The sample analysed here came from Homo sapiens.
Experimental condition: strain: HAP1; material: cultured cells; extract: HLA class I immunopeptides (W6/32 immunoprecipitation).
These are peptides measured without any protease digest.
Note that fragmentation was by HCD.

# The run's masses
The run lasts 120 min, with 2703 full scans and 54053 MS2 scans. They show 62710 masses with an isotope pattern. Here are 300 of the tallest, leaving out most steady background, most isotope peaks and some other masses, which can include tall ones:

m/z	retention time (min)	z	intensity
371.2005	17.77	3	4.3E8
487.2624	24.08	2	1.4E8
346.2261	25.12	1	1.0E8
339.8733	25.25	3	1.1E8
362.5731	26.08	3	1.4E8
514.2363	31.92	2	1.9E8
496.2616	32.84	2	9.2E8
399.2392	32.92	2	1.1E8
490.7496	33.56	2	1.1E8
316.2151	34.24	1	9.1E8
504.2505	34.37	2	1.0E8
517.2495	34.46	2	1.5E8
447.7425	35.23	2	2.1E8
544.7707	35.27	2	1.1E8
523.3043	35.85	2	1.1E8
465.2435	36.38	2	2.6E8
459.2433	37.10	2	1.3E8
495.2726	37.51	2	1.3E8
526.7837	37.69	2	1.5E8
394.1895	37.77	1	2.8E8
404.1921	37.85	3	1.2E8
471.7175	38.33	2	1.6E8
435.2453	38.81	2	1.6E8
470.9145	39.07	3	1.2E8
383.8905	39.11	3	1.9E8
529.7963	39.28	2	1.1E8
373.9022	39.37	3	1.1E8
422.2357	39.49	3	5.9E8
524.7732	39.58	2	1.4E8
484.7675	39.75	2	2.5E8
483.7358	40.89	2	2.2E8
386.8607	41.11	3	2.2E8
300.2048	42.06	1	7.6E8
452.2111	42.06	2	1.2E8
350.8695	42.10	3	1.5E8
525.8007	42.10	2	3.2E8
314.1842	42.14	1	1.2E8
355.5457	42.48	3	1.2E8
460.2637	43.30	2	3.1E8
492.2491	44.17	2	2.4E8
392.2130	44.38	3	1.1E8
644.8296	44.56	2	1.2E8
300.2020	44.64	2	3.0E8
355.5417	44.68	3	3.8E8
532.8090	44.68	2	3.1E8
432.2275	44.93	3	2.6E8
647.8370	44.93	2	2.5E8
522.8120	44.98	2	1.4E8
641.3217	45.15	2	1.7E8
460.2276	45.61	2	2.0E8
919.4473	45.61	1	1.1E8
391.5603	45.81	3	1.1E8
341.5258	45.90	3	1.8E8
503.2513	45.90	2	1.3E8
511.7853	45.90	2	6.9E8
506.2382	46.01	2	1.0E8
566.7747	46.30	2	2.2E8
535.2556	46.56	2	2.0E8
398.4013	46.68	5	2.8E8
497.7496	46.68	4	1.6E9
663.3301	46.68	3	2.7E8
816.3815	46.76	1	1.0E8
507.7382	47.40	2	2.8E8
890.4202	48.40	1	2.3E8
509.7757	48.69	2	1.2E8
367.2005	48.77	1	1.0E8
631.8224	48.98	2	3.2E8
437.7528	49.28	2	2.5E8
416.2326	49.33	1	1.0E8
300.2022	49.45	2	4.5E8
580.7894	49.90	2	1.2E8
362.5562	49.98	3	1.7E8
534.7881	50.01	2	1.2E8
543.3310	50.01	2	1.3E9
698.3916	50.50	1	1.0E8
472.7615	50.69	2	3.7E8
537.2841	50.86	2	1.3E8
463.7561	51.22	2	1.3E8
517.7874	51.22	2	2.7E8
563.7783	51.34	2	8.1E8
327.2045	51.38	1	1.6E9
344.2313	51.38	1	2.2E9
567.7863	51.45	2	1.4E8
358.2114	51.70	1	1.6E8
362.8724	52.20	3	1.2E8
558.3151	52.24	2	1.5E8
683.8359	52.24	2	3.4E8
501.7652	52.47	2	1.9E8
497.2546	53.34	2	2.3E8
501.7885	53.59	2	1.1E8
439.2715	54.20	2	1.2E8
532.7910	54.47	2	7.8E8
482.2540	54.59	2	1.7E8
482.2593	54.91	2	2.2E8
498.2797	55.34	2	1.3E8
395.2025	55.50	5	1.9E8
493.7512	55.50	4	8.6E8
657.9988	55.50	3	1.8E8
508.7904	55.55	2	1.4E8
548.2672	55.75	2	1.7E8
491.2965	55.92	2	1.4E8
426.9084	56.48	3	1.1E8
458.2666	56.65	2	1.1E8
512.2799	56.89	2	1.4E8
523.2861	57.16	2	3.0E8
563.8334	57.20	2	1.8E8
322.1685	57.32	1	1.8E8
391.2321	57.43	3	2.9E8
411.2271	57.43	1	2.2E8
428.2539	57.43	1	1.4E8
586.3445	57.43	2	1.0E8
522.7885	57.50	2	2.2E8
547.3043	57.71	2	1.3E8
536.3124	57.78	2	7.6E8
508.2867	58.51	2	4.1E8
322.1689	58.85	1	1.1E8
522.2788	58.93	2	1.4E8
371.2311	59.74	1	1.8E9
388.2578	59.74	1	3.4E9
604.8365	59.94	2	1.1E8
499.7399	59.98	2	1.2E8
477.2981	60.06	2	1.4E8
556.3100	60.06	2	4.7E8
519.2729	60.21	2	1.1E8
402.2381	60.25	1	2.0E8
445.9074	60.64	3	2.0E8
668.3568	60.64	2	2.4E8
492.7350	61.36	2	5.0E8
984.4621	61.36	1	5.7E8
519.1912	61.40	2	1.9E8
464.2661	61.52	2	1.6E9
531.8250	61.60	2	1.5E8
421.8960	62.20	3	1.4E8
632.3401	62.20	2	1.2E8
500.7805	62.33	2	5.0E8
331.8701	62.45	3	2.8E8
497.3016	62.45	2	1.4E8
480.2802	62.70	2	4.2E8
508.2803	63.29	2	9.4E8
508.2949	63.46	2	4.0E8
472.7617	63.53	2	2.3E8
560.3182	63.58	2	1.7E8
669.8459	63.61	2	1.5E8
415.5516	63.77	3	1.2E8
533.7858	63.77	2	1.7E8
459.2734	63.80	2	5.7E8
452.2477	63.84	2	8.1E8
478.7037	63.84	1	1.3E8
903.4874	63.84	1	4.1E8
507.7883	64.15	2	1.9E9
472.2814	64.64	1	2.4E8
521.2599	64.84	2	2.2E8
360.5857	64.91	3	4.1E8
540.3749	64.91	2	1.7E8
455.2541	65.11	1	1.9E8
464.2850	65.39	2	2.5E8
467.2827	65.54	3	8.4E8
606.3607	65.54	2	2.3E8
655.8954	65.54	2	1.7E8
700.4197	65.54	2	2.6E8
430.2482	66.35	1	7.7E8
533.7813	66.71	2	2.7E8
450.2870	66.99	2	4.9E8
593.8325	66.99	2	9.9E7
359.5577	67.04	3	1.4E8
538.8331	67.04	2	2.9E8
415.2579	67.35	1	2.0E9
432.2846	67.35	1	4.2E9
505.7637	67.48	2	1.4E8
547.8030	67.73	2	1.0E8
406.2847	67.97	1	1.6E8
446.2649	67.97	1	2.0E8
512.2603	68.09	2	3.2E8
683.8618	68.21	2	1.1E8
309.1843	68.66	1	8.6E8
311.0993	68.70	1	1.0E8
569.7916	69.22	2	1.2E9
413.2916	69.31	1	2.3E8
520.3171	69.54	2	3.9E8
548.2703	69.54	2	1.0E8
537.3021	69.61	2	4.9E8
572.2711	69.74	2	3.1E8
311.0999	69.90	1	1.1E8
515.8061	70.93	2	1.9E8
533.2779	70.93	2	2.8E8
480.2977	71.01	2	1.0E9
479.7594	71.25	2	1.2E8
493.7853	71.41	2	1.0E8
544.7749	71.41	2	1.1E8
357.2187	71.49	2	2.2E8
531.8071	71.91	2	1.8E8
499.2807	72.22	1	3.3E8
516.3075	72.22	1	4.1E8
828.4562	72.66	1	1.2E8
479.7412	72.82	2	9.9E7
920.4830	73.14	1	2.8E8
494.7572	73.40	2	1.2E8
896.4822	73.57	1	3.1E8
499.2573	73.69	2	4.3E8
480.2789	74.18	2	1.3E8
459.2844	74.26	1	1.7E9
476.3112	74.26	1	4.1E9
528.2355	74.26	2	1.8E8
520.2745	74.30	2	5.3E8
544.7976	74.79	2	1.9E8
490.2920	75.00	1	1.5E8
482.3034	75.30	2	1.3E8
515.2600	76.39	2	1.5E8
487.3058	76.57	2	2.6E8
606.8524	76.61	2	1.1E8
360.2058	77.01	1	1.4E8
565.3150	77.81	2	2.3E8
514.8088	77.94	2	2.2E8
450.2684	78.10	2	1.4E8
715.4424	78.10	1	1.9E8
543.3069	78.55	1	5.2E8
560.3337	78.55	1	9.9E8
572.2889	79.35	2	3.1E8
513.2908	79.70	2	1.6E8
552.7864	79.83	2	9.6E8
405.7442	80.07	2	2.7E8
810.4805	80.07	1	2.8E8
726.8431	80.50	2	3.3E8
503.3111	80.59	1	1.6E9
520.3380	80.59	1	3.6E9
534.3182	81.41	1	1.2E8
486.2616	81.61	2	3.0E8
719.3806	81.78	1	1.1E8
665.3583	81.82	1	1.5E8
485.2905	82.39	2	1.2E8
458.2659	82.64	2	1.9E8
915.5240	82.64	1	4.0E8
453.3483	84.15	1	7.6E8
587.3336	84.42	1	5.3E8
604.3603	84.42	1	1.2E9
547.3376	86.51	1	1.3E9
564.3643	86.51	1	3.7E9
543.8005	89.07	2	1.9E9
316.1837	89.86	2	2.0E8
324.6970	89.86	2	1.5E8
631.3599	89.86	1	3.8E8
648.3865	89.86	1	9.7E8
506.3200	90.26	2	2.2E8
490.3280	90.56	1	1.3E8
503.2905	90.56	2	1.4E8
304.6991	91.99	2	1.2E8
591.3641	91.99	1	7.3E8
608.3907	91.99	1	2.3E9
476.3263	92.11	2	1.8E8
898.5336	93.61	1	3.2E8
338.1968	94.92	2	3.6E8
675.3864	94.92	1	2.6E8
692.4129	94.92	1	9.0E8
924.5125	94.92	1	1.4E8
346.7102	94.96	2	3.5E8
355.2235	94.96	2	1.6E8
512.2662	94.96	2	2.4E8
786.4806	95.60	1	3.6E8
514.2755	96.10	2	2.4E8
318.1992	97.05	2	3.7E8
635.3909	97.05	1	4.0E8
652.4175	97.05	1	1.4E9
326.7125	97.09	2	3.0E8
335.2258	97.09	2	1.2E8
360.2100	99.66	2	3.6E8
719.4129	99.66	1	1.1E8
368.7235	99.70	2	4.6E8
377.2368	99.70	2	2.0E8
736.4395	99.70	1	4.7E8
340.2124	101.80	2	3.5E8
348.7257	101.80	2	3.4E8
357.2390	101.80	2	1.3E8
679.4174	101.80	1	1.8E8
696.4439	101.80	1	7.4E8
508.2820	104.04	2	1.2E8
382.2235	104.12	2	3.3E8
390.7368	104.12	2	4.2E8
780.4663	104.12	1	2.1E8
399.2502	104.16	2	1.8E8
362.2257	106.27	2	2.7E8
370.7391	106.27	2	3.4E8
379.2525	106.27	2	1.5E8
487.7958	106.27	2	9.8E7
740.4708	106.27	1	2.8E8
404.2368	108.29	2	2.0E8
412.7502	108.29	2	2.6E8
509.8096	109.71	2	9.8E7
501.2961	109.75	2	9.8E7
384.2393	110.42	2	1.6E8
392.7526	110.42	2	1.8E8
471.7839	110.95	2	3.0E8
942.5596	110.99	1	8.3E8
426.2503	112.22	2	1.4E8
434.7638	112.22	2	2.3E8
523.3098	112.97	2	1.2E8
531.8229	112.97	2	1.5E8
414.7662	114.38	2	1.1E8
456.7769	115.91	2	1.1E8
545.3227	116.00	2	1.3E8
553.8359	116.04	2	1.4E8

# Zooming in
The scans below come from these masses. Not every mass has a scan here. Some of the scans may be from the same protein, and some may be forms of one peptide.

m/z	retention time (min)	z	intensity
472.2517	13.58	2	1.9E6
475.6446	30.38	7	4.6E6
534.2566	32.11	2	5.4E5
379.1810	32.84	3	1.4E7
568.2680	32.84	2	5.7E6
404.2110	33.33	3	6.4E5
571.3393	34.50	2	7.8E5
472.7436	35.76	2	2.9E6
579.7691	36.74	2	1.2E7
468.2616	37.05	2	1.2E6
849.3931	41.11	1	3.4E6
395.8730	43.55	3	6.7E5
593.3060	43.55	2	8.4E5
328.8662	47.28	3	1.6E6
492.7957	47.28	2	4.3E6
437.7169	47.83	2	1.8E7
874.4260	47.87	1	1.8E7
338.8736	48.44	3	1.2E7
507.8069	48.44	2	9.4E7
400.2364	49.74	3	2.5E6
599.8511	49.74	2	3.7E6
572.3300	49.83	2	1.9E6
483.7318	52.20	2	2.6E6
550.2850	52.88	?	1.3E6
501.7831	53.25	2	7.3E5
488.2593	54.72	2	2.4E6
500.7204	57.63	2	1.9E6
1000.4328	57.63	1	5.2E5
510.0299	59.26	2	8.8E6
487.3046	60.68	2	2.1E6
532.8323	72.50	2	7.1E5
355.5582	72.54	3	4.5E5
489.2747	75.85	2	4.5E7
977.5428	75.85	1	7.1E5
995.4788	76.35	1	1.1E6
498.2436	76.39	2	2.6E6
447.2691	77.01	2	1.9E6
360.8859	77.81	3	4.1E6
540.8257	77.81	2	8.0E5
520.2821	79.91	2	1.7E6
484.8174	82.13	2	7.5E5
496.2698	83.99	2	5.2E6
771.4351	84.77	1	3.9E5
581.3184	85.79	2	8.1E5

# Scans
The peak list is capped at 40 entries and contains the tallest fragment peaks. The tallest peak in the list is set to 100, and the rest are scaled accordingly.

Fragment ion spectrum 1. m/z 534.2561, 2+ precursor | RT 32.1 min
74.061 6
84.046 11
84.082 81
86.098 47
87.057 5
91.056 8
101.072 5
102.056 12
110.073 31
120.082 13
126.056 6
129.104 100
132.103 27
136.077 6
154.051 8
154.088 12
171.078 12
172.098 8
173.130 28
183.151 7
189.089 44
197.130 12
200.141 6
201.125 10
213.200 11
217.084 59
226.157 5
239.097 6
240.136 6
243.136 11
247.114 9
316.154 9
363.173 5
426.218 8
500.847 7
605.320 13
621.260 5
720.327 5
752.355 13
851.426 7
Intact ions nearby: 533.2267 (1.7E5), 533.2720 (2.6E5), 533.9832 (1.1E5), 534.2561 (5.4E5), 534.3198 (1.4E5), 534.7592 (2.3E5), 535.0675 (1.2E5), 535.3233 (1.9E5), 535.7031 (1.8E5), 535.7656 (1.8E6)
Sequence: SEVM[+15.9949]SKEEI
Certainty: 99%
From: Lymphoid-specific helicase (HELLS, Q9NRZ9)
Ions assigned: 84.082 imm(K-NH3); 217.084 b2; 86.098 imm(L/I); 189.089 a2; 132.103 y1; 605.320 y5; 752.355 y6; 102.056 imm(E); 84.046 imm(E-H2O); 243.136 y2-H2O; 316.154 b3; 426.218 y7 2+; 851.426 y7; 363.173 internal M[+15.9949]SK

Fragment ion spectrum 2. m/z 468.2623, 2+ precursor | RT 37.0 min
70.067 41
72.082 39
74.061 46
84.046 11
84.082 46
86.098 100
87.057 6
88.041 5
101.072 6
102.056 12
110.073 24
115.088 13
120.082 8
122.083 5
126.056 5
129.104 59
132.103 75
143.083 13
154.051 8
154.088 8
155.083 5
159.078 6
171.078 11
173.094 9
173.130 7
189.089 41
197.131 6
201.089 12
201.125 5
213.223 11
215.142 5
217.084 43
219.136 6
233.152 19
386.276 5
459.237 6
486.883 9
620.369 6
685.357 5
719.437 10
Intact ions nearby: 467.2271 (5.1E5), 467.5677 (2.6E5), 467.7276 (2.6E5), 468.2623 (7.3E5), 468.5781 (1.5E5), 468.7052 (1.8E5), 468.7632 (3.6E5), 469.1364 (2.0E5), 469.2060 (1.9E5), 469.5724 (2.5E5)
Sequence: SEVKASTTL
Certainty: 99%
From: Microtubule-associated protein 1B (MAP1B, P46821)
Ions assigned: 86.098 imm(L/I); 132.103 y1; 74.061 imm(T); 84.082 imm(K-NH3); 217.084 b2; 189.089 a2; 72.082 imm(V); 233.152 y2; 102.056 imm(E); 84.046 imm(E-H2O); 719.437 y7; 620.369 y6; 159.078 internal AS; 685.357 b7-H2O; 215.142 y2-H2O

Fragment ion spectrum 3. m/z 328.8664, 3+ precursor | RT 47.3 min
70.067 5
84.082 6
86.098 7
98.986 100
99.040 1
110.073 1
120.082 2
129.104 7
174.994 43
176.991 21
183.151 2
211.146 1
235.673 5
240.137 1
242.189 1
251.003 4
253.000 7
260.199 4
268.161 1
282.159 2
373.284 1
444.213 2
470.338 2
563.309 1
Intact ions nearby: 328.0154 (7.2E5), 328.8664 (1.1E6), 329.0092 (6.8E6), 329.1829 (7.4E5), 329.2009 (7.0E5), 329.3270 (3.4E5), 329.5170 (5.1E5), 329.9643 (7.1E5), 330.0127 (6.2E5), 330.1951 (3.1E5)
Sequence: KEEGAPLKL
Certainty: 85%
From: Polyhomeotic-like protein 2 (PHC2, Q8IXK0)
Ions assigned: 86.098 imm(L/I); 84.082 imm(K-NH3); 70.067 imm(P); 235.673 y4 2+; 260.199 y2; 444.213 b4; 470.338 y4; 242.189 y2-H2O; 240.137 b2-H2O; 373.284 y3

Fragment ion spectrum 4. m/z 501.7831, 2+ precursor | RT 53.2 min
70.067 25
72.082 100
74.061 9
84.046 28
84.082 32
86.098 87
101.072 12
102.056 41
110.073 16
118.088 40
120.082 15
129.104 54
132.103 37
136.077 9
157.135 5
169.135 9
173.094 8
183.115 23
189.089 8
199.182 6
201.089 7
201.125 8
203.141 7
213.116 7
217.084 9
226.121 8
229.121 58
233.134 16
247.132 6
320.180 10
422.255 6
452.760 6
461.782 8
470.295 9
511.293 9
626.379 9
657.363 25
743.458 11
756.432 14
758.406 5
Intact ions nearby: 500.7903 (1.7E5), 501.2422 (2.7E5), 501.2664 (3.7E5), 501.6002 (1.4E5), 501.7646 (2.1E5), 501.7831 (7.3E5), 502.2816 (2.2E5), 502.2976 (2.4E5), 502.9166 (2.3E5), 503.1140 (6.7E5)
Sequence: KIDATQVEV
Certainty: 90%
Could also be: SIEKAGAVEV [5%]
More than one peptide fits the precursor and some of the fragments.
From: Succinate--CoA ligase [GDP-forming] subunit beta, mitochondrial (SUCLG2, Q96I99)
Ions assigned, taking the likeliest candidate: 72.082 imm(V); 86.098 imm(L/I); 229.121 y2-H2O; 102.056 imm(E); 118.088 y1; 84.082 imm(K-NH3); 84.046 imm(E-H2O); 657.363 b6; 756.432 b7; 101.072 imm(Q); 320.180 b6-H2O 2+; 74.061 imm(T); 511.293 b5-H2O; 173.094 internal AT; 247.132 y2

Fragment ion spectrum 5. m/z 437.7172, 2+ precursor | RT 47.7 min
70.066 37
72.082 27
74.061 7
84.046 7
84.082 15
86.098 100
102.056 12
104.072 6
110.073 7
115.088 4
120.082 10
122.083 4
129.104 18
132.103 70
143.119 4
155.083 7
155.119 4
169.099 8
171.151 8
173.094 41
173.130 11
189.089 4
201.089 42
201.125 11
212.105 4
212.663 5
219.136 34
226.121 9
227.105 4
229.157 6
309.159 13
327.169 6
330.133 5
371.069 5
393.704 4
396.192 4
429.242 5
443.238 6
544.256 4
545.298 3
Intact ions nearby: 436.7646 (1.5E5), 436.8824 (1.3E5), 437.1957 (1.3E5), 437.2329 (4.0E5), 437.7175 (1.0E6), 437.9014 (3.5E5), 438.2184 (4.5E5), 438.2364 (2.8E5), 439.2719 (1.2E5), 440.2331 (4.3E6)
Sequence: AEEPAGTSL
Certainty: 99%
From: Peroxisome assembly protein 26 (PEX26, Q7Z412)
Ions assigned: 86.098 imm(L/I); 132.103 y1; 201.089 b2; 173.094 a2; 70.066 imm(P); 219.136 y2; 102.056 imm(E); 201.125 y2-H2O; 226.121 internal PAG; 169.099 internal PA; 84.046 imm(E-H2O); 74.061 imm(T); 327.169 internal PAGT; 330.133 b3; 189.089 internal TS; 227.105 internal EP; 545.298 y6

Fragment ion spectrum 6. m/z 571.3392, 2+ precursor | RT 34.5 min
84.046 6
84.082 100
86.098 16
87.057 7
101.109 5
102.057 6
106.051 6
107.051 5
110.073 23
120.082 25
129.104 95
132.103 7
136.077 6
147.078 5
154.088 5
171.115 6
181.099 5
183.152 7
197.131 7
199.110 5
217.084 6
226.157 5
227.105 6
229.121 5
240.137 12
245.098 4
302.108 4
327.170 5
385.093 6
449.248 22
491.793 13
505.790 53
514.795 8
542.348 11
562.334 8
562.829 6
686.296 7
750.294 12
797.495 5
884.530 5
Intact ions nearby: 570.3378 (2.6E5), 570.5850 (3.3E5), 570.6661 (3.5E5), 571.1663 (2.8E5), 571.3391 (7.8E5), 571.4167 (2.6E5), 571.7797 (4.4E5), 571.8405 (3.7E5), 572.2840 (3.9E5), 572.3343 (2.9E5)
Sequence: KESPVVKGNAL
Certainty: 80%
From: Focadhesin (FOCAD, Q5VW36), if the peptide is right
Ions assigned: 84.082 imm(K-NH3); 505.790 b10 2+; 86.098 imm(L/I); 240.137 b2-H2O; 562.334 precursor-H2O 2+; 132.103 y1; 87.057 imm(N); 84.046 imm(E-H2O); 102.057 imm(E); 562.829 precursor-NH3 2+; 101.109 a1; 797.495 y8; 327.170 b3-H2O; 884.530 y9

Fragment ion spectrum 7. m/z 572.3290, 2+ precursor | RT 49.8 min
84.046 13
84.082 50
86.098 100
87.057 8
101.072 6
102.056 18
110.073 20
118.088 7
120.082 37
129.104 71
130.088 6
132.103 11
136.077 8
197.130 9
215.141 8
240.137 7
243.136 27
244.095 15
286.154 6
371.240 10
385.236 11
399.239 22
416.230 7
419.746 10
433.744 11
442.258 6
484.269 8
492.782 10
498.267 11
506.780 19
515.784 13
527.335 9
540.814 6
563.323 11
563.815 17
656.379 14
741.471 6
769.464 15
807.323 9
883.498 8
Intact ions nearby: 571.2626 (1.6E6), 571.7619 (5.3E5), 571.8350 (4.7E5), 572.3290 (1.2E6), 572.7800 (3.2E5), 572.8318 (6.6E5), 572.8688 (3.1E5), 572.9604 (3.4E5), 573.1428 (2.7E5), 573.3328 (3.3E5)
Sequence: REIKELNEL
Certainty: 99%
From: Leucine-rich repeat flightless-interacting protein 1 (LRRFIP1, Q32MZ4)
Ions assigned: 86.098 imm(L/I); 84.082 imm(K-NH3); 243.136 y2-H2O; 399.239 b3; 506.780 b8 2+; 102.056 imm(E); 563.815 precursor-NH3 2+; 244.095 internal NE; 769.464 b6; 656.379 b5; 84.046 imm(E-H2O); 132.103 y1; 498.267 b8-NH3 2+; 563.323 precursor-H2O 2+; 433.744 b7-NH3 2+; 385.236 b6 2+; 371.240 a3; 527.335 b4; 87.057 imm(N); 442.258 b7 2+; 286.154 b2; 741.471 a6

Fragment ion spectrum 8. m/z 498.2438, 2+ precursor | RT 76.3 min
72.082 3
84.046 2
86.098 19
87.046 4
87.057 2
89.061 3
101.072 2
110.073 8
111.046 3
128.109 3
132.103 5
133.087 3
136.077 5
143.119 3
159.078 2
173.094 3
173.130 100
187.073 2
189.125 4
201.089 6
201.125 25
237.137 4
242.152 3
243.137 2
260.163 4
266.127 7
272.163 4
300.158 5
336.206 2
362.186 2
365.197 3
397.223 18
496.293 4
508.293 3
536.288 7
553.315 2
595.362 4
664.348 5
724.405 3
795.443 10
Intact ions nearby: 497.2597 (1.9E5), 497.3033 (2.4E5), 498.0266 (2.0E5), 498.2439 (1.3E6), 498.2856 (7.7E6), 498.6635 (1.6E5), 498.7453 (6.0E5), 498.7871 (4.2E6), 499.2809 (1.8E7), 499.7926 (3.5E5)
Sequence: GEYTDIQGL
Certainty: 85%
From: MORN repeat-containing protein 2 (MORN2, Q502X0)
Ions assigned: 86.098 imm(L/I); 132.103 y1; 136.077 imm(Y); 300.158 y3-NH3; 189.125 y2; 187.073 b2; 159.078 a2; 101.072 imm(Q); 84.046 imm(E-H2O)

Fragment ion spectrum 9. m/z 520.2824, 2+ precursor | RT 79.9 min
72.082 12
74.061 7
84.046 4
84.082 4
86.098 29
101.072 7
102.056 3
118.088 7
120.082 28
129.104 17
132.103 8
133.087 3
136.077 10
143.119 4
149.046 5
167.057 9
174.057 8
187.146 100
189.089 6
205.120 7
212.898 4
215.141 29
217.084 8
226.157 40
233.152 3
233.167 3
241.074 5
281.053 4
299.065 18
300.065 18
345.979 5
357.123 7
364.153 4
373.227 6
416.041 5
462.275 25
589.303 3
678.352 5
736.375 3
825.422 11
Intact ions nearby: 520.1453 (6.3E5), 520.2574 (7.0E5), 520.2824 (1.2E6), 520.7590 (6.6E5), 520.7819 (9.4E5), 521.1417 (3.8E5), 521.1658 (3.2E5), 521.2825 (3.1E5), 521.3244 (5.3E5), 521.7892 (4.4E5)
Sequence: TLFSEPKFA
Certainty: 90%
From: Uncharacterized protein C1orf198 (C1orf198, Q9H425)
Ions assigned: 187.146 a2; 226.157 internal PK; 215.141 b2; 86.098 imm(L/I); 120.082 imm(F); 462.275 y4; 825.422 y7; 217.084 internal SE; 74.061 a1; 189.089 internal SE-CO; 373.227 internal PKF; 678.352 y6; 84.082 imm(K-NH3); 364.153 internal FSE; 84.046 imm(E-H2O); 102.056 imm(E)

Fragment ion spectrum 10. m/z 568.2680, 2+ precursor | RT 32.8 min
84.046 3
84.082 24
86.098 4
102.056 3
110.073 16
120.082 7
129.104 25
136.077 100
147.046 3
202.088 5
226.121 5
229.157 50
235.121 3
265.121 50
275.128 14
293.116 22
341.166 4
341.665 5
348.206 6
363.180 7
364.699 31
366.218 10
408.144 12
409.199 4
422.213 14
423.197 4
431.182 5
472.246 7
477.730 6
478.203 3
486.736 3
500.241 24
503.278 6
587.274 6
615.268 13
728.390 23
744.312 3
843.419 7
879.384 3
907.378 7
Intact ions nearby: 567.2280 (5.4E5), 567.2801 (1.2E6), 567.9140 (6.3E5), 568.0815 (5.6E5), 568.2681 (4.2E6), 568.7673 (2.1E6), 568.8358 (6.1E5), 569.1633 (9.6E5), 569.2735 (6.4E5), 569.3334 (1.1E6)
Sequence: YEDPQHHPL
Certainty: 99%
From: DDB1- and CUL4-associated factor 7 (DCAF7, P61962)
Ions assigned: 136.077 imm(Y); 229.157 y2; 265.121 a2; 364.699 y6 2+; 500.241 internal PQHH; 728.390 y6; 293.116 b2; 110.073 imm(H); 275.128 internal HH; 422.213 y7 2+; 408.144 b3; 366.218 y3; 843.419 y7; 907.378 b7; 363.180 internal PQH; 503.278 y4; 477.730 y8-H2O 2+; 348.206 y3-H2O; 226.121 internal PQ; 86.098 imm(L/I); 486.736 y8 2+; 102.056 imm(E); 84.046 imm(E-H2O); 879.384 a7; 235.121 internal HP; 478.203 internal DPQH

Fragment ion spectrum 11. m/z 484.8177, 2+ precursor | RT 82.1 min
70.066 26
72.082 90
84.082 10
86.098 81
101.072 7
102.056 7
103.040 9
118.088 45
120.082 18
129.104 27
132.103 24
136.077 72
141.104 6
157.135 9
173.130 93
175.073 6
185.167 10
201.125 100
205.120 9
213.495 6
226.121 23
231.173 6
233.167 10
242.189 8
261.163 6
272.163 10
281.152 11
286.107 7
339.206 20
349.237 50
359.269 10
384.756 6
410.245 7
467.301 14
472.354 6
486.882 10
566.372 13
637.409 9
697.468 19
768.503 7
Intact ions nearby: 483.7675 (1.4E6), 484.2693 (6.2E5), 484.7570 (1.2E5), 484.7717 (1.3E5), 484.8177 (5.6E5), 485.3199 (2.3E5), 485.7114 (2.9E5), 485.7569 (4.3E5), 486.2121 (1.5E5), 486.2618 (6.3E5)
Sequence: SLAPQIKVI
Certainty: 99%
From: Argininosuccinate synthase (ASS1, P00966)
Ions assigned: 201.125 b2; 173.130 a2; 72.082 imm(V); 86.098 imm(L/I); 349.237 y6 2+; 70.066 imm(P); 132.103 y1; 226.121 internal PQ; 339.206 internal PQI; 697.468 y6; 467.301 internal PQIK; 566.372 internal PQIKV; 272.163 b3; 84.082 imm(K-NH3); 359.269 y3; 242.189 internal IK; 768.503 y7; 410.245 internal LAPQ; 101.072 imm(Q); 384.756 y7 2+; 231.173 y2; 472.354 y4

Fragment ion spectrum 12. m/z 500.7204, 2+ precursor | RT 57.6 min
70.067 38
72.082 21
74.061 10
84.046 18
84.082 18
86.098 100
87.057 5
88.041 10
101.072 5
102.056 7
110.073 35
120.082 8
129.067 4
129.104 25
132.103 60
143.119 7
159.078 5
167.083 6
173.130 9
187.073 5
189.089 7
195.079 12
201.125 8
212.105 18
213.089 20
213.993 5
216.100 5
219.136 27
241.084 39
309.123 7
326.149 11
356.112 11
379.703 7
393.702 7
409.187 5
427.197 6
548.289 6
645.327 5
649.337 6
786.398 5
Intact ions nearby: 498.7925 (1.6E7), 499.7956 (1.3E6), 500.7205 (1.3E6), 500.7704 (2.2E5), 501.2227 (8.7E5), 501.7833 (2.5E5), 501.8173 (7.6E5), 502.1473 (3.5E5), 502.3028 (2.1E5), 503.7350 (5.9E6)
Sequence: [-17.0265]-QEDPNNTSL
Certainty: 99%
From: Nipped-B-like protein (NIPBL, Q6KC79)
Ions assigned: 86.098 imm(L/I); 132.103 y1; 241.084 b2; 70.067 imm(P); 219.136 y2; 213.089 a2; 212.105 internal PN; 84.046 a1; 356.112 b3; 326.149 internal PNN; 88.041 imm(D); 74.061 imm(T); 201.125 y2-H2O; 102.056 imm(E); 189.089 internal TS; 427.197 internal PNNT; 216.100 internal NT; 101.072 imm(Q); 645.327 y6; 87.057 imm(N)

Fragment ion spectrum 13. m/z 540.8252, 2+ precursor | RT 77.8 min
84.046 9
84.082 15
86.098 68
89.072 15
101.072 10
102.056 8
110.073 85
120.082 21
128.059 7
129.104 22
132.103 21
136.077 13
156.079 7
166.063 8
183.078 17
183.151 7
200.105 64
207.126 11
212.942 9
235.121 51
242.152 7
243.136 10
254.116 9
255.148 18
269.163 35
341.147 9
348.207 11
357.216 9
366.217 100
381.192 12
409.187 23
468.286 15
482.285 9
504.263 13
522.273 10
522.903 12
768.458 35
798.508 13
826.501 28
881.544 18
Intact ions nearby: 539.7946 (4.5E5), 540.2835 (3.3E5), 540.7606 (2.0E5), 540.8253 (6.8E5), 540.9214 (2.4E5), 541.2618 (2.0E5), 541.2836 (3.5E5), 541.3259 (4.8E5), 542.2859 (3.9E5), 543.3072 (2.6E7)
Sequence: AQLPRIFHV
Certainty: 99%
From: Phosphoenolpyruvate carboxykinase [GTP], mitochondrial (PCK2, Q16822)
Ions assigned: 110.073 imm(H); 86.098 imm(L/I); 200.105 b2; 768.458 y6; 826.501 b7; 120.082 imm(F); 255.148 y2; 881.544 y7; 183.078 b2-NH3; 798.508 a7; 101.072 imm(Q); 482.285 b8 2+; 84.046 imm(Q-NH3); 242.152 internal QL

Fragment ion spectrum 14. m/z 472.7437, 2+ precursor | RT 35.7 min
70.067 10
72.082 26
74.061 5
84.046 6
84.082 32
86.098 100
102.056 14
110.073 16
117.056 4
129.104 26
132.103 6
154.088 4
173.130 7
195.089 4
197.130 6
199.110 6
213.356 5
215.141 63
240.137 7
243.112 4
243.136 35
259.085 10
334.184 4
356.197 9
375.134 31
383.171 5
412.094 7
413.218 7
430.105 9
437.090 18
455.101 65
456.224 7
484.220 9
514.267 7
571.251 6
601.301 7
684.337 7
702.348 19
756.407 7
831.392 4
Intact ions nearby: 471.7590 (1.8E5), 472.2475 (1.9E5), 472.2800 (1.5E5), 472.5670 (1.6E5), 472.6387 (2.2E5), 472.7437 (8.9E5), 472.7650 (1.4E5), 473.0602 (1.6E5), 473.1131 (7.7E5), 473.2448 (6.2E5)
Sequence: LETSTGHSL
Certainty: 99%
From: Leucine-rich repeat flightless-interacting protein 1 (LRRFIP1, Q32MZ4)
Ions assigned: 86.098 imm(L/I); 215.141 a2; 243.136 b2; 702.348 y7; 110.073 imm(H); 102.056 imm(E); 356.197 y3; 514.267 y5; 601.301 y6; 684.337 y7-H2O; 413.218 y4; 84.046 imm(E-H2O); 132.103 y1; 74.061 imm(T); 383.171 internal STGH; 195.089 internal GH; 831.392 y8

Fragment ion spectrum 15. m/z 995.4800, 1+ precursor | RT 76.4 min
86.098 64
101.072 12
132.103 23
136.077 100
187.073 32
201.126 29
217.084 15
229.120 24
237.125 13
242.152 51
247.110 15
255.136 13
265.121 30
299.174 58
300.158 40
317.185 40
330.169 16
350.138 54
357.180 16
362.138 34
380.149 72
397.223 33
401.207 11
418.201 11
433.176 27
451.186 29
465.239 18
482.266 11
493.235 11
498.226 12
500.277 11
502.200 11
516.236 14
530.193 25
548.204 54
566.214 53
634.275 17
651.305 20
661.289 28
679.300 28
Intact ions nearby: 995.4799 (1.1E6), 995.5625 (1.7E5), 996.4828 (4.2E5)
Sequence: GEYTDIQGL
Certainty: 99%
From: MORN repeat-containing protein 2 (MORN2, Q502X0)
Ions assigned: 136.077 imm(Y); 380.149 internal YTD; 86.098 imm(L/I); 299.174 y3-H2O; 548.204 b5-H2O; 350.138 b3; 566.214 b5; 242.152 internal IQ; 317.185 y3; 362.138 internal YTD-H2O; 187.073 b2; 265.121 internal YT; 451.186 b4; 201.126 internal DI-CO; 661.289 b6-H2O; 679.300 b6; 433.176 b4-H2O; 229.120 internal DI; 132.103 y1; 651.305 a6; 330.169 internal TDI; 357.180 internal DIQ; 247.110 internal YT-H2O; 217.084 internal TD; 237.125 internal YT-CO; 101.072 imm(Q); 493.235 internal YTDI

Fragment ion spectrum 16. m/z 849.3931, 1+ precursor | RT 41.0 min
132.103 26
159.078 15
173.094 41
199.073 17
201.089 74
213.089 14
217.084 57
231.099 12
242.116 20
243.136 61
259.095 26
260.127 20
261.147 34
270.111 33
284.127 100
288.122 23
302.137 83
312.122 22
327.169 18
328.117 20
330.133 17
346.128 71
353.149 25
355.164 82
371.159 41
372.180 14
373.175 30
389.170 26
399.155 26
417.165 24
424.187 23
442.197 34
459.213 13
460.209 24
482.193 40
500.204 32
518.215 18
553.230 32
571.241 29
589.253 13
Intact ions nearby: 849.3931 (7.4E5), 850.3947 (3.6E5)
Sequence: AETASEEL
Certainty: 99%
From: Structural maintenance of chromosomes protein 4 (SMC4, Q9NTJ3)
Ions assigned: 302.137 b3; 355.164 b4-H2O; 201.089 b2; 346.128 internal SEE; 243.136 y2-H2O; 173.094 a2; 442.197 b5-H2O; 261.147 y2; 270.111 internal ASE-H2O; 373.175 b4; 571.241 b6-H2O; 132.103 y1; 389.170 internal ETAS; 417.165 internal ASEE; 460.209 b5; 288.122 internal ASE; 242.116 internal TAS-H2O; 328.117 internal SEE-H2O; 260.127 internal TAS; 372.180 y3-H2O; 589.253 b6; 459.213 y4-H2O

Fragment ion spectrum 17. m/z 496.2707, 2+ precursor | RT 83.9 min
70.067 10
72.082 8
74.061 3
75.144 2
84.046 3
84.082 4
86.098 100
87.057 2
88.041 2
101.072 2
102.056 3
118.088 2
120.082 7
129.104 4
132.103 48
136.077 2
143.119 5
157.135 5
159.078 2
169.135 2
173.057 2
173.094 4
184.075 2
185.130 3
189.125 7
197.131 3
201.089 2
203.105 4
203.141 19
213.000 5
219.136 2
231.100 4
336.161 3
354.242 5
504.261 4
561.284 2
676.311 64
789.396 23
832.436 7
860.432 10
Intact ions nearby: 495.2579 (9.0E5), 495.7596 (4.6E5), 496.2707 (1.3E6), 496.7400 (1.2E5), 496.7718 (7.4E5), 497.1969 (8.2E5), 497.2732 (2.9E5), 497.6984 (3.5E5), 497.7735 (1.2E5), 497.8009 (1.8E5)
Sequence: REAFGDLAL
Certainty: 98%
From: Nucleolar protein 6 (NOL6, Q9H6R4)
Ions assigned: 86.098 imm(L/I); 676.311 b6; 132.103 y1; 789.396 b7; 203.141 y2; 860.432 b8; 120.082 imm(F); 832.436 a8; 173.094 internal EA-CO; 504.261 b4; 102.056 imm(E); 185.130 y2-H2O; 84.046 imm(E-H2O); 173.057 internal GD; 561.284 b5; 201.089 internal EA; 88.041 imm(D)

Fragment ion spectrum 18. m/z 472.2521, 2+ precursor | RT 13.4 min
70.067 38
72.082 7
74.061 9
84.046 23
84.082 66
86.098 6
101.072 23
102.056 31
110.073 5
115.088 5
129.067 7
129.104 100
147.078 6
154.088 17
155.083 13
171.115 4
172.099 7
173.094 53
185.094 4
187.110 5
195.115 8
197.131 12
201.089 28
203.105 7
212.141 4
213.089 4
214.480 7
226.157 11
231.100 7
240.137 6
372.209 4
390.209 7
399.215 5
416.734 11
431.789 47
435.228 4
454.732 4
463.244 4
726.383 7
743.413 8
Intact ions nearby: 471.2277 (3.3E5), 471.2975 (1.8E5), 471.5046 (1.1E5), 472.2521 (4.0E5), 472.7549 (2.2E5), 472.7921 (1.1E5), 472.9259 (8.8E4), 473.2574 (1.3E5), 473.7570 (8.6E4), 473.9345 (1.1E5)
Sequence: no peptide assigned

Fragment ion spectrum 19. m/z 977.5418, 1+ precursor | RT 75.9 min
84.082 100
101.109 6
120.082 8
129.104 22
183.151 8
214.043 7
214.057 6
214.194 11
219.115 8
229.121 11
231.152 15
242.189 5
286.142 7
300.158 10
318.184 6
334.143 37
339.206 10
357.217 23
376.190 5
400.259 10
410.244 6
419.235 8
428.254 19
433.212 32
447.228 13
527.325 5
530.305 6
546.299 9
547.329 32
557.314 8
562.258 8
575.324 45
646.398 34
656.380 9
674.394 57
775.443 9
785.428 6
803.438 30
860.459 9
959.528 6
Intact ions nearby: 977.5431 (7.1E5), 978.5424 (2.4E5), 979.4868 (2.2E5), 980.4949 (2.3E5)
Sequence: KLDAFVEGV
Certainty: 99%
From: V-type proton ATPase subunit C 1 (ATP6V1C1, P21283)
Ions assigned: 84.082 imm(K-NH3); 674.394 b6; 575.324 b5; 334.143 internal DAF; 646.398 a6; 547.329 a5; 433.212 internal DAFV; 803.438 b7; 357.217 b3; 428.254 b4; 447.228 internal LDAF; 214.194 a2; 400.259 a4; 300.158 internal LDA; 775.443 a7; 860.459 b8; 656.380 b6-H2O; 557.314 b5-H2O; 120.082 imm(F); 286.142 y3-H2O; 410.244 b4-H2O; 101.109 a1; 785.428 b7-H2O; 959.528 precursor-H2O; 318.184 internal AFV; 376.190 internal FVE; 242.189 b2

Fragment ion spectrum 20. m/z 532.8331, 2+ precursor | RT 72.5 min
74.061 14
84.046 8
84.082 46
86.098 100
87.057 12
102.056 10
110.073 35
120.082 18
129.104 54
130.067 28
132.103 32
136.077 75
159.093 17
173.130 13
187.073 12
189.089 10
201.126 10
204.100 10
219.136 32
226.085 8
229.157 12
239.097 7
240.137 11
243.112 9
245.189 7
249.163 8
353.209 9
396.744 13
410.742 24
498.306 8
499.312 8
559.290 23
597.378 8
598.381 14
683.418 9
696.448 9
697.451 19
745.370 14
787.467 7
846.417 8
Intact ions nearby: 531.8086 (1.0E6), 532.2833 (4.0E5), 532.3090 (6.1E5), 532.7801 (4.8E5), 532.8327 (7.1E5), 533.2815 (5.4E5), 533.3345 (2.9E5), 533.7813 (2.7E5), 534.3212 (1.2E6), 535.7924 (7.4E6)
Sequence: KEALLAGHLL
Certainty: 90%
From: E3 ubiquitin-protein ligase MYLIP (MYLIP, Q8WY64)
Ions assigned: 86.098 imm(L/I); 84.082 imm(K-NH3); 110.073 imm(H); 132.103 y1; 410.742 b8 2+; 240.137 b2-H2O; 102.056 imm(E); 683.418 b7; 84.046 imm(E-H2O); 245.189 y2

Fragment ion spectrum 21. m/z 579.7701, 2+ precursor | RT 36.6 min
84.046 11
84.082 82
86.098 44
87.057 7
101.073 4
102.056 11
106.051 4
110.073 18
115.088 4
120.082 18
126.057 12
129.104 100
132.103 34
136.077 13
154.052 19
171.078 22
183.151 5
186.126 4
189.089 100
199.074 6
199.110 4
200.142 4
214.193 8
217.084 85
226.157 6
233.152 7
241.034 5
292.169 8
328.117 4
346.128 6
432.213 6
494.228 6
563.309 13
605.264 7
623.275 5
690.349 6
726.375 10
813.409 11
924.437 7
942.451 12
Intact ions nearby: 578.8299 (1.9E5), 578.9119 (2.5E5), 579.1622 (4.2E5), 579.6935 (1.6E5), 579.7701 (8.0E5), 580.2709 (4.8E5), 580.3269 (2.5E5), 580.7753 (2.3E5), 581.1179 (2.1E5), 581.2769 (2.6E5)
Sequence: SEESYKDSTL
Certainty: 99%
From: 14-3-3 protein zeta/delta (YWHAZ, P63104) (or a close relative)
Ions assigned: 189.089 a2; 217.084 b2; 84.082 imm(K-NH3); 86.098 imm(L/I); 132.103 y1; 136.077 imm(Y); 563.309 y5; 942.451 y8; 813.409 y7; 102.056 imm(E); 84.046 imm(E-H2O); 726.375 y6; 292.169 internal YK; 233.152 y2; 924.437 y8-H2O; 346.128 b3; 199.074 b2-H2O; 494.228 internal SYKD; 432.213 internal KDST; 328.117 b3-H2O

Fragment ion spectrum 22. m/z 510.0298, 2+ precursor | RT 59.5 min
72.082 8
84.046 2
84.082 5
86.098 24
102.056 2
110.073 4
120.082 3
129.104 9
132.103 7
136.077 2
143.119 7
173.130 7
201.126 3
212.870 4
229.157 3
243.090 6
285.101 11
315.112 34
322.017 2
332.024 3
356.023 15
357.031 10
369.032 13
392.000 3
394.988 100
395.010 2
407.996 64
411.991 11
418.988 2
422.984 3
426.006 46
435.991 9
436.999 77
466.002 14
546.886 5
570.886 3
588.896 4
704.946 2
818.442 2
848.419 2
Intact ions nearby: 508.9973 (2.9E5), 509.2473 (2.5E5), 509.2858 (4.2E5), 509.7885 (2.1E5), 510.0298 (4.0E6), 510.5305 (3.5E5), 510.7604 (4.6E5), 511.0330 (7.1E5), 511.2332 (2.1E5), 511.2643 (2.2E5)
Sequence: unknown

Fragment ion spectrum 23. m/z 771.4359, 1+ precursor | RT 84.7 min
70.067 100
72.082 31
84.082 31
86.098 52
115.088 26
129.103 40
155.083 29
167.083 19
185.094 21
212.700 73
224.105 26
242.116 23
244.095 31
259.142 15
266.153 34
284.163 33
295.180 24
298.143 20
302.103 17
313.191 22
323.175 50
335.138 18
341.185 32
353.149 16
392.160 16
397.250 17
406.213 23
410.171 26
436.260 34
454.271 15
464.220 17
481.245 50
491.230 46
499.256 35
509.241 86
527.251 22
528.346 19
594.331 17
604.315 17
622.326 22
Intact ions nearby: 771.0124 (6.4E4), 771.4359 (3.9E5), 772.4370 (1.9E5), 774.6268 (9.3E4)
Sequence: PGSVIIEG
Certainty: 75%
Could also be: GEGPSVLL [15%]
More than one peptide fits the precursor and some of the fragments.
Ions assigned, taking the likeliest candidate: 70.067 imm(P); 86.098 imm(L/I); 323.175 b4-H2O; 436.260 b5-H2O; 341.185 b4; 72.082 imm(V); 155.083 b2; 242.116 b3; 313.191 a4; 454.271 b5

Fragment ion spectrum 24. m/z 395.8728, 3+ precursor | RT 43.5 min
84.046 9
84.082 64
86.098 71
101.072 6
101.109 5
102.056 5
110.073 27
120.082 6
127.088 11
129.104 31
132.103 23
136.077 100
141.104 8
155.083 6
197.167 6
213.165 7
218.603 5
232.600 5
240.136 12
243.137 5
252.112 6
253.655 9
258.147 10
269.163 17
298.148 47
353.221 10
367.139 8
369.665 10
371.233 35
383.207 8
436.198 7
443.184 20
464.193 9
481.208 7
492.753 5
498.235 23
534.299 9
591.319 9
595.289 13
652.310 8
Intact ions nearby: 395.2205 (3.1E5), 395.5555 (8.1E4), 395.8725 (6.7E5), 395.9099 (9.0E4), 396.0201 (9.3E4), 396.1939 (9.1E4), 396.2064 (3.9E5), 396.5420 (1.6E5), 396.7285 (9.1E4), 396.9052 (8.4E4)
Sequence: KELYGPDNHL
Certainty: 99%
From: SWI/SNF-related matrix-associated actin-dependent regulator of chromatin subfamily D member 2 (SMARCD2, Q92925)
Ions assigned: 136.077 imm(Y); 86.098 imm(L/I); 84.082 imm(K-NH3); 298.148 y5 2+; 371.233 b3; 110.073 imm(H); 132.103 y1; 498.235 y4; 269.163 y2; 595.289 y5; 240.136 b2-H2O; 127.088 internal GP-CO; 258.147 b2; 353.221 b3-H2O; 84.046 imm(E-H2O); 534.299 b4; 464.193 internal PDNH; 591.319 b5; 383.207 y3; 367.139 internal DNH; 652.310 y6; 481.208 y4-NH3; 252.112 internal NH; 155.083 internal GP; 101.109 a1; 102.056 imm(E); 243.137 internal EL

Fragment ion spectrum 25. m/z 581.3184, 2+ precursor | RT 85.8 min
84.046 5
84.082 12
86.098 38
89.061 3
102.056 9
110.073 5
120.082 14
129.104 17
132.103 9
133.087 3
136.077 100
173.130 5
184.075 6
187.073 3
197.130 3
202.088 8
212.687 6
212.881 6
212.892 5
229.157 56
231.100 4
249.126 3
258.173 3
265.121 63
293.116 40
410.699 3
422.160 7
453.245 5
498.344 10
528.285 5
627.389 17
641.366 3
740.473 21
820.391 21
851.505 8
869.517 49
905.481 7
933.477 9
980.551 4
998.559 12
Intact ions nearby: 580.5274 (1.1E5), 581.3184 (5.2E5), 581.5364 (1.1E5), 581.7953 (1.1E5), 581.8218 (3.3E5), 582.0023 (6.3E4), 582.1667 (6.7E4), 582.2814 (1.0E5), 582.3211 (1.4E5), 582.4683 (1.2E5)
Sequence: YEELERIPL
Certainty: 99%
From: Selenoprotein M (SELENOM, Q8WWX9)
Ions assigned: 136.077 imm(Y); 265.121 a2; 229.157 y2; 869.517 y7; 293.116 b2; 86.098 imm(L/I); 820.391 b6; 740.473 y6; 627.389 y5; 998.559 y8; 498.344 y4; 933.477 b7; 102.056 imm(E); 132.103 y1; 851.505 y7-H2O; 422.160 b3; 905.481 a7; 84.046 imm(E-H2O); 528.285 internal ELER; 980.551 y8-H2O; 410.699 b6 2+

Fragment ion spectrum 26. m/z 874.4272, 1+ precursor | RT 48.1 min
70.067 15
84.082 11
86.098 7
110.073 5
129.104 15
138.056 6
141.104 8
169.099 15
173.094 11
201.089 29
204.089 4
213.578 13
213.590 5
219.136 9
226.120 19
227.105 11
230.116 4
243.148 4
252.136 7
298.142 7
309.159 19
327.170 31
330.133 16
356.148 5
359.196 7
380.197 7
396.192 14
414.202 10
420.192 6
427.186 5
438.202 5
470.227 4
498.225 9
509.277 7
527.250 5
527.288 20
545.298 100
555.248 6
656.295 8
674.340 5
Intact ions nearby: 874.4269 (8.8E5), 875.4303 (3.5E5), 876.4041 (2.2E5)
Same neutral mass as scan 5, in a different charge state and at about the same time. The peaks in common include that scan's b2, b3, y2 and y6.
Sequence: AEEPAGTSL
Certainty: 99%
From: Peroxisome assembly protein 26 (PEX26, Q7Z412)
Ions assigned: 545.298 y6; 327.170 internal PAGT; 201.089 b2; 527.288 y6-H2O; 226.120 internal PAG; 330.133 b3; 169.099 internal PA; 70.067 imm(P); 227.105 internal EP; 173.094 a2; 414.202 internal PAGTS; 498.225 b5; 219.136 y2; 141.104 internal PA-CO; 656.295 b7; 359.196 y4-H2O; 298.142 internal EPA; 86.098 imm(L/I); 555.248 b6; 427.186 b4; 356.148 internal EEP; 674.340 y7; 527.250 a6; 470.227 a5; 230.116 internal AGT

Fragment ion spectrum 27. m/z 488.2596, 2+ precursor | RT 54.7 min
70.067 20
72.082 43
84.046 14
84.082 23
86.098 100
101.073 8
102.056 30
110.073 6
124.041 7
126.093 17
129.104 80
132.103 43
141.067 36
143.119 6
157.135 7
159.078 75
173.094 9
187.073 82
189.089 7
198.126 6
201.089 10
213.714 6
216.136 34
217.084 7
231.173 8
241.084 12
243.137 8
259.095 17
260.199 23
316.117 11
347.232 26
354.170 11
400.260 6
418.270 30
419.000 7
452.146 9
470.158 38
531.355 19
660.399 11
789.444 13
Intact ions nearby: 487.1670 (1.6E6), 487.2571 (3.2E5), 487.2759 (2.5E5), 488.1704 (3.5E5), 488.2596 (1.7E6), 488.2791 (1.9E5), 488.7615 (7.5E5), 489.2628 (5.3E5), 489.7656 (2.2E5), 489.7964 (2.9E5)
Sequence: GEEELASKL
Certainty: 99%
From: Serine/threonine-protein phosphatase PGAM5, mitochondrial (PGAM5, Q96HS1)
Ions assigned: 86.098 imm(L/I); 187.073 b2; 159.078 a2; 132.103 y1; 216.136 internal SK; 102.056 imm(E); 418.270 y4; 347.232 y3; 260.199 y2; 84.082 imm(K-NH3); 531.355 y5; 259.095 internal EE; 84.046 imm(E-H2O); 789.444 y7; 241.084 internal EE-H2O; 660.399 y6; 316.117 b3; 243.137 internal EL; 198.126 internal SK-H2O; 400.260 y4-H2O

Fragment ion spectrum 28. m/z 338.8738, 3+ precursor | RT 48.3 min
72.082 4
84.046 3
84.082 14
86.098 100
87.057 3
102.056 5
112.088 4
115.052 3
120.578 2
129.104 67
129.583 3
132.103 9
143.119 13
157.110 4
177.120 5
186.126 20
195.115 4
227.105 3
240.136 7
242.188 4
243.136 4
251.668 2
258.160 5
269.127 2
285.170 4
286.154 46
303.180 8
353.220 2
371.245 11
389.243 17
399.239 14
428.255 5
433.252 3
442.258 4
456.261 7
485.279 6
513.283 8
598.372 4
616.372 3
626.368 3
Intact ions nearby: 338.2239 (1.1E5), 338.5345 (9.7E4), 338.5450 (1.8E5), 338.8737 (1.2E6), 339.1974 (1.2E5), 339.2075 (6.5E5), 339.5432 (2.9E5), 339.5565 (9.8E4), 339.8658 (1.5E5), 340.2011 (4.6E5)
Sequence: REIGGIKEL
Certainty: 99%
From: Zinc finger FYVE domain-containing protein 16 (ZFYVE16, Q7Z3T8)
Ions assigned: 86.098 imm(L/I); 286.154 b2; 389.243 y3; 84.082 imm(K-NH3); 399.239 b3; 371.245 a3; 132.103 y1; 513.283 b5; 456.261 b4; 258.160 a2; 102.056 imm(E); 428.255 internal GIKE; 598.372 a6; 442.258 b8 2+; 242.188 internal IK; 243.136 y2-H2O; 112.088 imm(R-NH3); 115.052 internal GG; 87.057 internal GG-CO; 626.368 b6; 616.372 y6; 433.252 b8-H2O 2+; 84.046 imm(E-H2O); 269.127 b2-NH3; 251.668 y4 2+

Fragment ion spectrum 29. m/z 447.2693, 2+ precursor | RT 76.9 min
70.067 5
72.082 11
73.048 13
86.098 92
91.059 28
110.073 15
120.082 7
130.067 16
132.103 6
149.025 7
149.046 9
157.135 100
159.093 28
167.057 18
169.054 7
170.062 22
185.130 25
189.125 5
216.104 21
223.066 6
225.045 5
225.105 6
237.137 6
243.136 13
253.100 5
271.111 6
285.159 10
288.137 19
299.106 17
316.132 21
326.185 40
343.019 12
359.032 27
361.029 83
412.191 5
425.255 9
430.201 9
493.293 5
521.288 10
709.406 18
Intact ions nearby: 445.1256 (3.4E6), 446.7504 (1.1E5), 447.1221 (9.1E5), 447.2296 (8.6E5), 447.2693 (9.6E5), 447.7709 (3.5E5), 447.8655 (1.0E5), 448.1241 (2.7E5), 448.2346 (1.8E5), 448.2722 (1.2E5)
Sequence: ALGNIVHGL
Certainty: 98%
From: Focadhesin (FOCAD, Q5VW36)
Ions assigned: 157.135 a2; 86.098 imm(L/I); 326.185 y3; 185.130 b2; 709.406 y7; 110.073 imm(H); 72.082 imm(V); 285.159 internal LGN; 425.255 y4; 132.103 y1; 237.137 internal VH; 189.125 y2

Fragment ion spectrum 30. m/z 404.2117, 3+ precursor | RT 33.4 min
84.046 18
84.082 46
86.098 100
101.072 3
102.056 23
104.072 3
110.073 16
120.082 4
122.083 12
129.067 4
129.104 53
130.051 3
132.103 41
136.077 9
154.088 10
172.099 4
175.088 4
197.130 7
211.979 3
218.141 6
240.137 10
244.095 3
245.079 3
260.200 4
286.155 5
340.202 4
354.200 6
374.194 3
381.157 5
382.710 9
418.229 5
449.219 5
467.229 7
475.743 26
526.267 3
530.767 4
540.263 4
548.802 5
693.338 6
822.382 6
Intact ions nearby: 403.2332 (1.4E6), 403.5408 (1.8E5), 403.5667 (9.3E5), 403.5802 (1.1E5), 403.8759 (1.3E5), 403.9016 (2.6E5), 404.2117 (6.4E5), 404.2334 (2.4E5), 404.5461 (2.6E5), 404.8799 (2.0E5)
Sequence: KELQAHGADEL
Certainty: 99%
From: Actin-related protein 2/3 complex subunit 2 (ARPC2, O15144)
Ions assigned: 86.098 imm(L/I); 84.082 imm(K-NH3); 132.103 y1; 475.743 b9 2+; 102.056 imm(E); 84.046 imm(E-H2O); 110.073 imm(H); 240.137 b2-H2O; 382.710 b7 2+; 467.229 b9-NH3 2+; 822.382 y8-H2O; 354.200 b6 2+; 418.229 b8 2+; 381.157 internal HGAD; 540.263 b10 2+; 129.067 internal GA; 374.194 b7-NH3 2+; 101.072 imm(Q); 244.095 internal GAD; 245.079 internal DE

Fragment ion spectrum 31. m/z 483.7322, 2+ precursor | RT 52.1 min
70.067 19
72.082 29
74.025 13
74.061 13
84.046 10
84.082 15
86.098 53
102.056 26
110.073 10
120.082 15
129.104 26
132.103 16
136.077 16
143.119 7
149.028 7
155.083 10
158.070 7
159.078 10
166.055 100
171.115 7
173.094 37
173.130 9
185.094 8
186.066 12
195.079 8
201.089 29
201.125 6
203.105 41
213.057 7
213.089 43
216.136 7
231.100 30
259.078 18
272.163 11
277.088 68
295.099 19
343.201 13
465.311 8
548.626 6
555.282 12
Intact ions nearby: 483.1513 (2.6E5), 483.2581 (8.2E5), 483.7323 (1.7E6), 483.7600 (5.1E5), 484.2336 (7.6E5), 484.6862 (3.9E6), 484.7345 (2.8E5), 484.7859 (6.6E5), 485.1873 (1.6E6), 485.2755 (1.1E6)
Sequence: TETGIAVEM[+15.9949]
Certainty: 45%
Could also be: TETGLAVEM[+15.9949] [45%]
Mass alone cannot separate the I and L versions.
From: Regulating synaptic membrane exocytosis protein 3 (RIMS3, Q9UJD0) (or a close relative)
Ions assigned, taking the likeliest candidate: 166.055 y1; 277.088 y2-H2O; 86.098 imm(L/I); 213.089 b2-H2O; 203.105 a2; 231.100 b2; 72.082 imm(V); 102.056 imm(E); 295.099 y2; 74.061 a1; 343.201 internal TGIA; 555.282 b6-H2O; 272.163 internal TGI; 159.078 internal TG; 84.046 imm(E-H2O); 171.115 internal GI; 143.119 internal GI-CO

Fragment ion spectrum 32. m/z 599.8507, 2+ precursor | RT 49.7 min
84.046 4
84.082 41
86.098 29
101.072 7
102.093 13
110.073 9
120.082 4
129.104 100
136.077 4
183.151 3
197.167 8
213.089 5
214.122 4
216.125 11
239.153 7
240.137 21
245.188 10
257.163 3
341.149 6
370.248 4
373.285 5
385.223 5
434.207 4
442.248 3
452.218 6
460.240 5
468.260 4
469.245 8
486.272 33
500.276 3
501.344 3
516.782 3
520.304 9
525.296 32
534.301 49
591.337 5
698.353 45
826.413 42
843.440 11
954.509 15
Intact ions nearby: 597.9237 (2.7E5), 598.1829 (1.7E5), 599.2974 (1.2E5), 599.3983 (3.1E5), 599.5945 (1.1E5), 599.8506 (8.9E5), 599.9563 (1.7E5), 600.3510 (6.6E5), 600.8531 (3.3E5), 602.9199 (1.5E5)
Sequence: REVTPDQKLL
Certainty: 99%
From: PRELI domain-containing protein 1, mitochondrial (PRELID1, Q9Y255)
Ions assigned: 534.301 b9 2+; 698.353 b6; 826.413 b7; 84.082 imm(K-NH3); 486.272 b4; 525.296 b9-H2O 2+; 86.098 imm(L/I); 954.509 b8; 245.188 y2; 469.245 b4-NH3; 101.072 imm(Q); 341.149 internal PDQ; 373.285 y3; 213.089 internal PD; 385.223 b3; 591.337 precursor-NH3 2+; 84.046 imm(E-H2O); 370.248 internal QKL; 468.260 b4-H2O; 257.163 internal QK; 501.344 y4

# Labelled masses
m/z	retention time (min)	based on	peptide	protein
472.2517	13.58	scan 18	unknown	-
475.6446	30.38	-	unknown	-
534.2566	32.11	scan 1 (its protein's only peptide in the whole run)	SEVM[+15.9949]SKEEI	HELLS (rests on one peptide)
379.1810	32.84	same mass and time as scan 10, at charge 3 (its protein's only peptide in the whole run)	YEDPQHHPL	DCAF7 (rests on one peptide)
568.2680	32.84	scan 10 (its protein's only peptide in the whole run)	YEDPQHHPL	DCAF7 (rests on one peptide)
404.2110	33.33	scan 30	KELQAHGADEL	ARPC2
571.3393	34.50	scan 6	KESPVVKGNAL (uncertain)	FOCAD, if the peptide is right
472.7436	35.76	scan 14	LETSTGHSL	LRRFIP1
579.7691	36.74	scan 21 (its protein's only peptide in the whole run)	SEESYKDSTL	YWHAZ (or a close relative) (rests on one peptide)
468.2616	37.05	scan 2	SEVKASTTL	MAP1B
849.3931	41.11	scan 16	AETASEEL	SMC4
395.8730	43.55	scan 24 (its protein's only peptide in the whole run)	KELYGPDNHL	SMARCD2 (rests on one peptide)
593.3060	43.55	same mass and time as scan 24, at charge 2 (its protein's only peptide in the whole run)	KELYGPDNHL	SMARCD2 (rests on one peptide)
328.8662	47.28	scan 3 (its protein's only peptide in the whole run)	KEEGAPLKL	PHC2 (rests on one peptide)
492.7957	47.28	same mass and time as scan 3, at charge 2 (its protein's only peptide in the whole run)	KEEGAPLKL	PHC2 (rests on one peptide)
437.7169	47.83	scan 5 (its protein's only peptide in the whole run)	AEEPAGTSL	PEX26 (rests on one peptide)
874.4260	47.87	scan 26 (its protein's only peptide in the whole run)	AEEPAGTSL	PEX26 (rests on one peptide)
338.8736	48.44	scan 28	REIGGIKEL	ZFYVE16
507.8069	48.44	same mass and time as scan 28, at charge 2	REIGGIKEL	ZFYVE16
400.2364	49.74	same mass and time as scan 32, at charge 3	REVTPDQKLL	PRELID1
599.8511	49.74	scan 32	REVTPDQKLL	PRELID1
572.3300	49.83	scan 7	REIKELNEL	LRRFIP1
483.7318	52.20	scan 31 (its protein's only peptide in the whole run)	TETGIAVEM[+15.9949] (I or L uncertain)	RIMS3 (or a close relative) (rests on one peptide)
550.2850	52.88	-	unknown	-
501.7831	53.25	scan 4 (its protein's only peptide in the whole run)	KIDATQVEV	SUCLG2 (rests on one peptide)
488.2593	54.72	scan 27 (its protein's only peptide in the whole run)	GEEELASKL	PGAM5 (rests on one peptide)
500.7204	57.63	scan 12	[-17.0265]-QEDPNNTSL	NIPBL
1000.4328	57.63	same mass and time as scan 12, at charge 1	[-17.0265]-QEDPNNTSL	NIPBL
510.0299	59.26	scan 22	unknown	-
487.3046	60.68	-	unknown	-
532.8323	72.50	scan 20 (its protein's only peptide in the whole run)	KEALLAGHLL	MYLIP (rests on one peptide)
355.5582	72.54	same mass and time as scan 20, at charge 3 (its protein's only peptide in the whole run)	KEALLAGHLL	MYLIP (rests on one peptide)
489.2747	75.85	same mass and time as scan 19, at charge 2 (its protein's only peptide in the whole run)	KLDAFVEGV	ATP6V1C1 (rests on one peptide)
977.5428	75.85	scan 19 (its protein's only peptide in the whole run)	KLDAFVEGV	ATP6V1C1 (rests on one peptide)
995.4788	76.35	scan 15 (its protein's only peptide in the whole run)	GEYTDIQGL	MORN2 (rests on one peptide)
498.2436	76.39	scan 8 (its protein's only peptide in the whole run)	GEYTDIQGL	MORN2 (rests on one peptide)
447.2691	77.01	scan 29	ALGNIVHGL	FOCAD
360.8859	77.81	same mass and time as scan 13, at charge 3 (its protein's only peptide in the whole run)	AQLPRIFHV	PCK2 (rests on one peptide)
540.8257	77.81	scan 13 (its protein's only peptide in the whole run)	AQLPRIFHV	PCK2 (rests on one peptide)
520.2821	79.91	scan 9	TLFSEPKFA	C1orf198
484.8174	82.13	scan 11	SLAPQIKVI	ASS1
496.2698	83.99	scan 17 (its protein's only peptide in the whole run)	REAFGDLAL	NOL6 (rests on one peptide)
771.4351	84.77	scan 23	PGSVIIEG (uncertain)	-
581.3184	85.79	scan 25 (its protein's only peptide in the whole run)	YEELERIPL	SELENOM (rests on one peptide)

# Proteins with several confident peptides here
- Scans 7 and 14: 2 peptides of Leucine-rich repeat flightless-interacting protein 1 (LRRFIP1, Q32MZ4). These scans cover residues 134-142 and 464-472 of its 808 residues.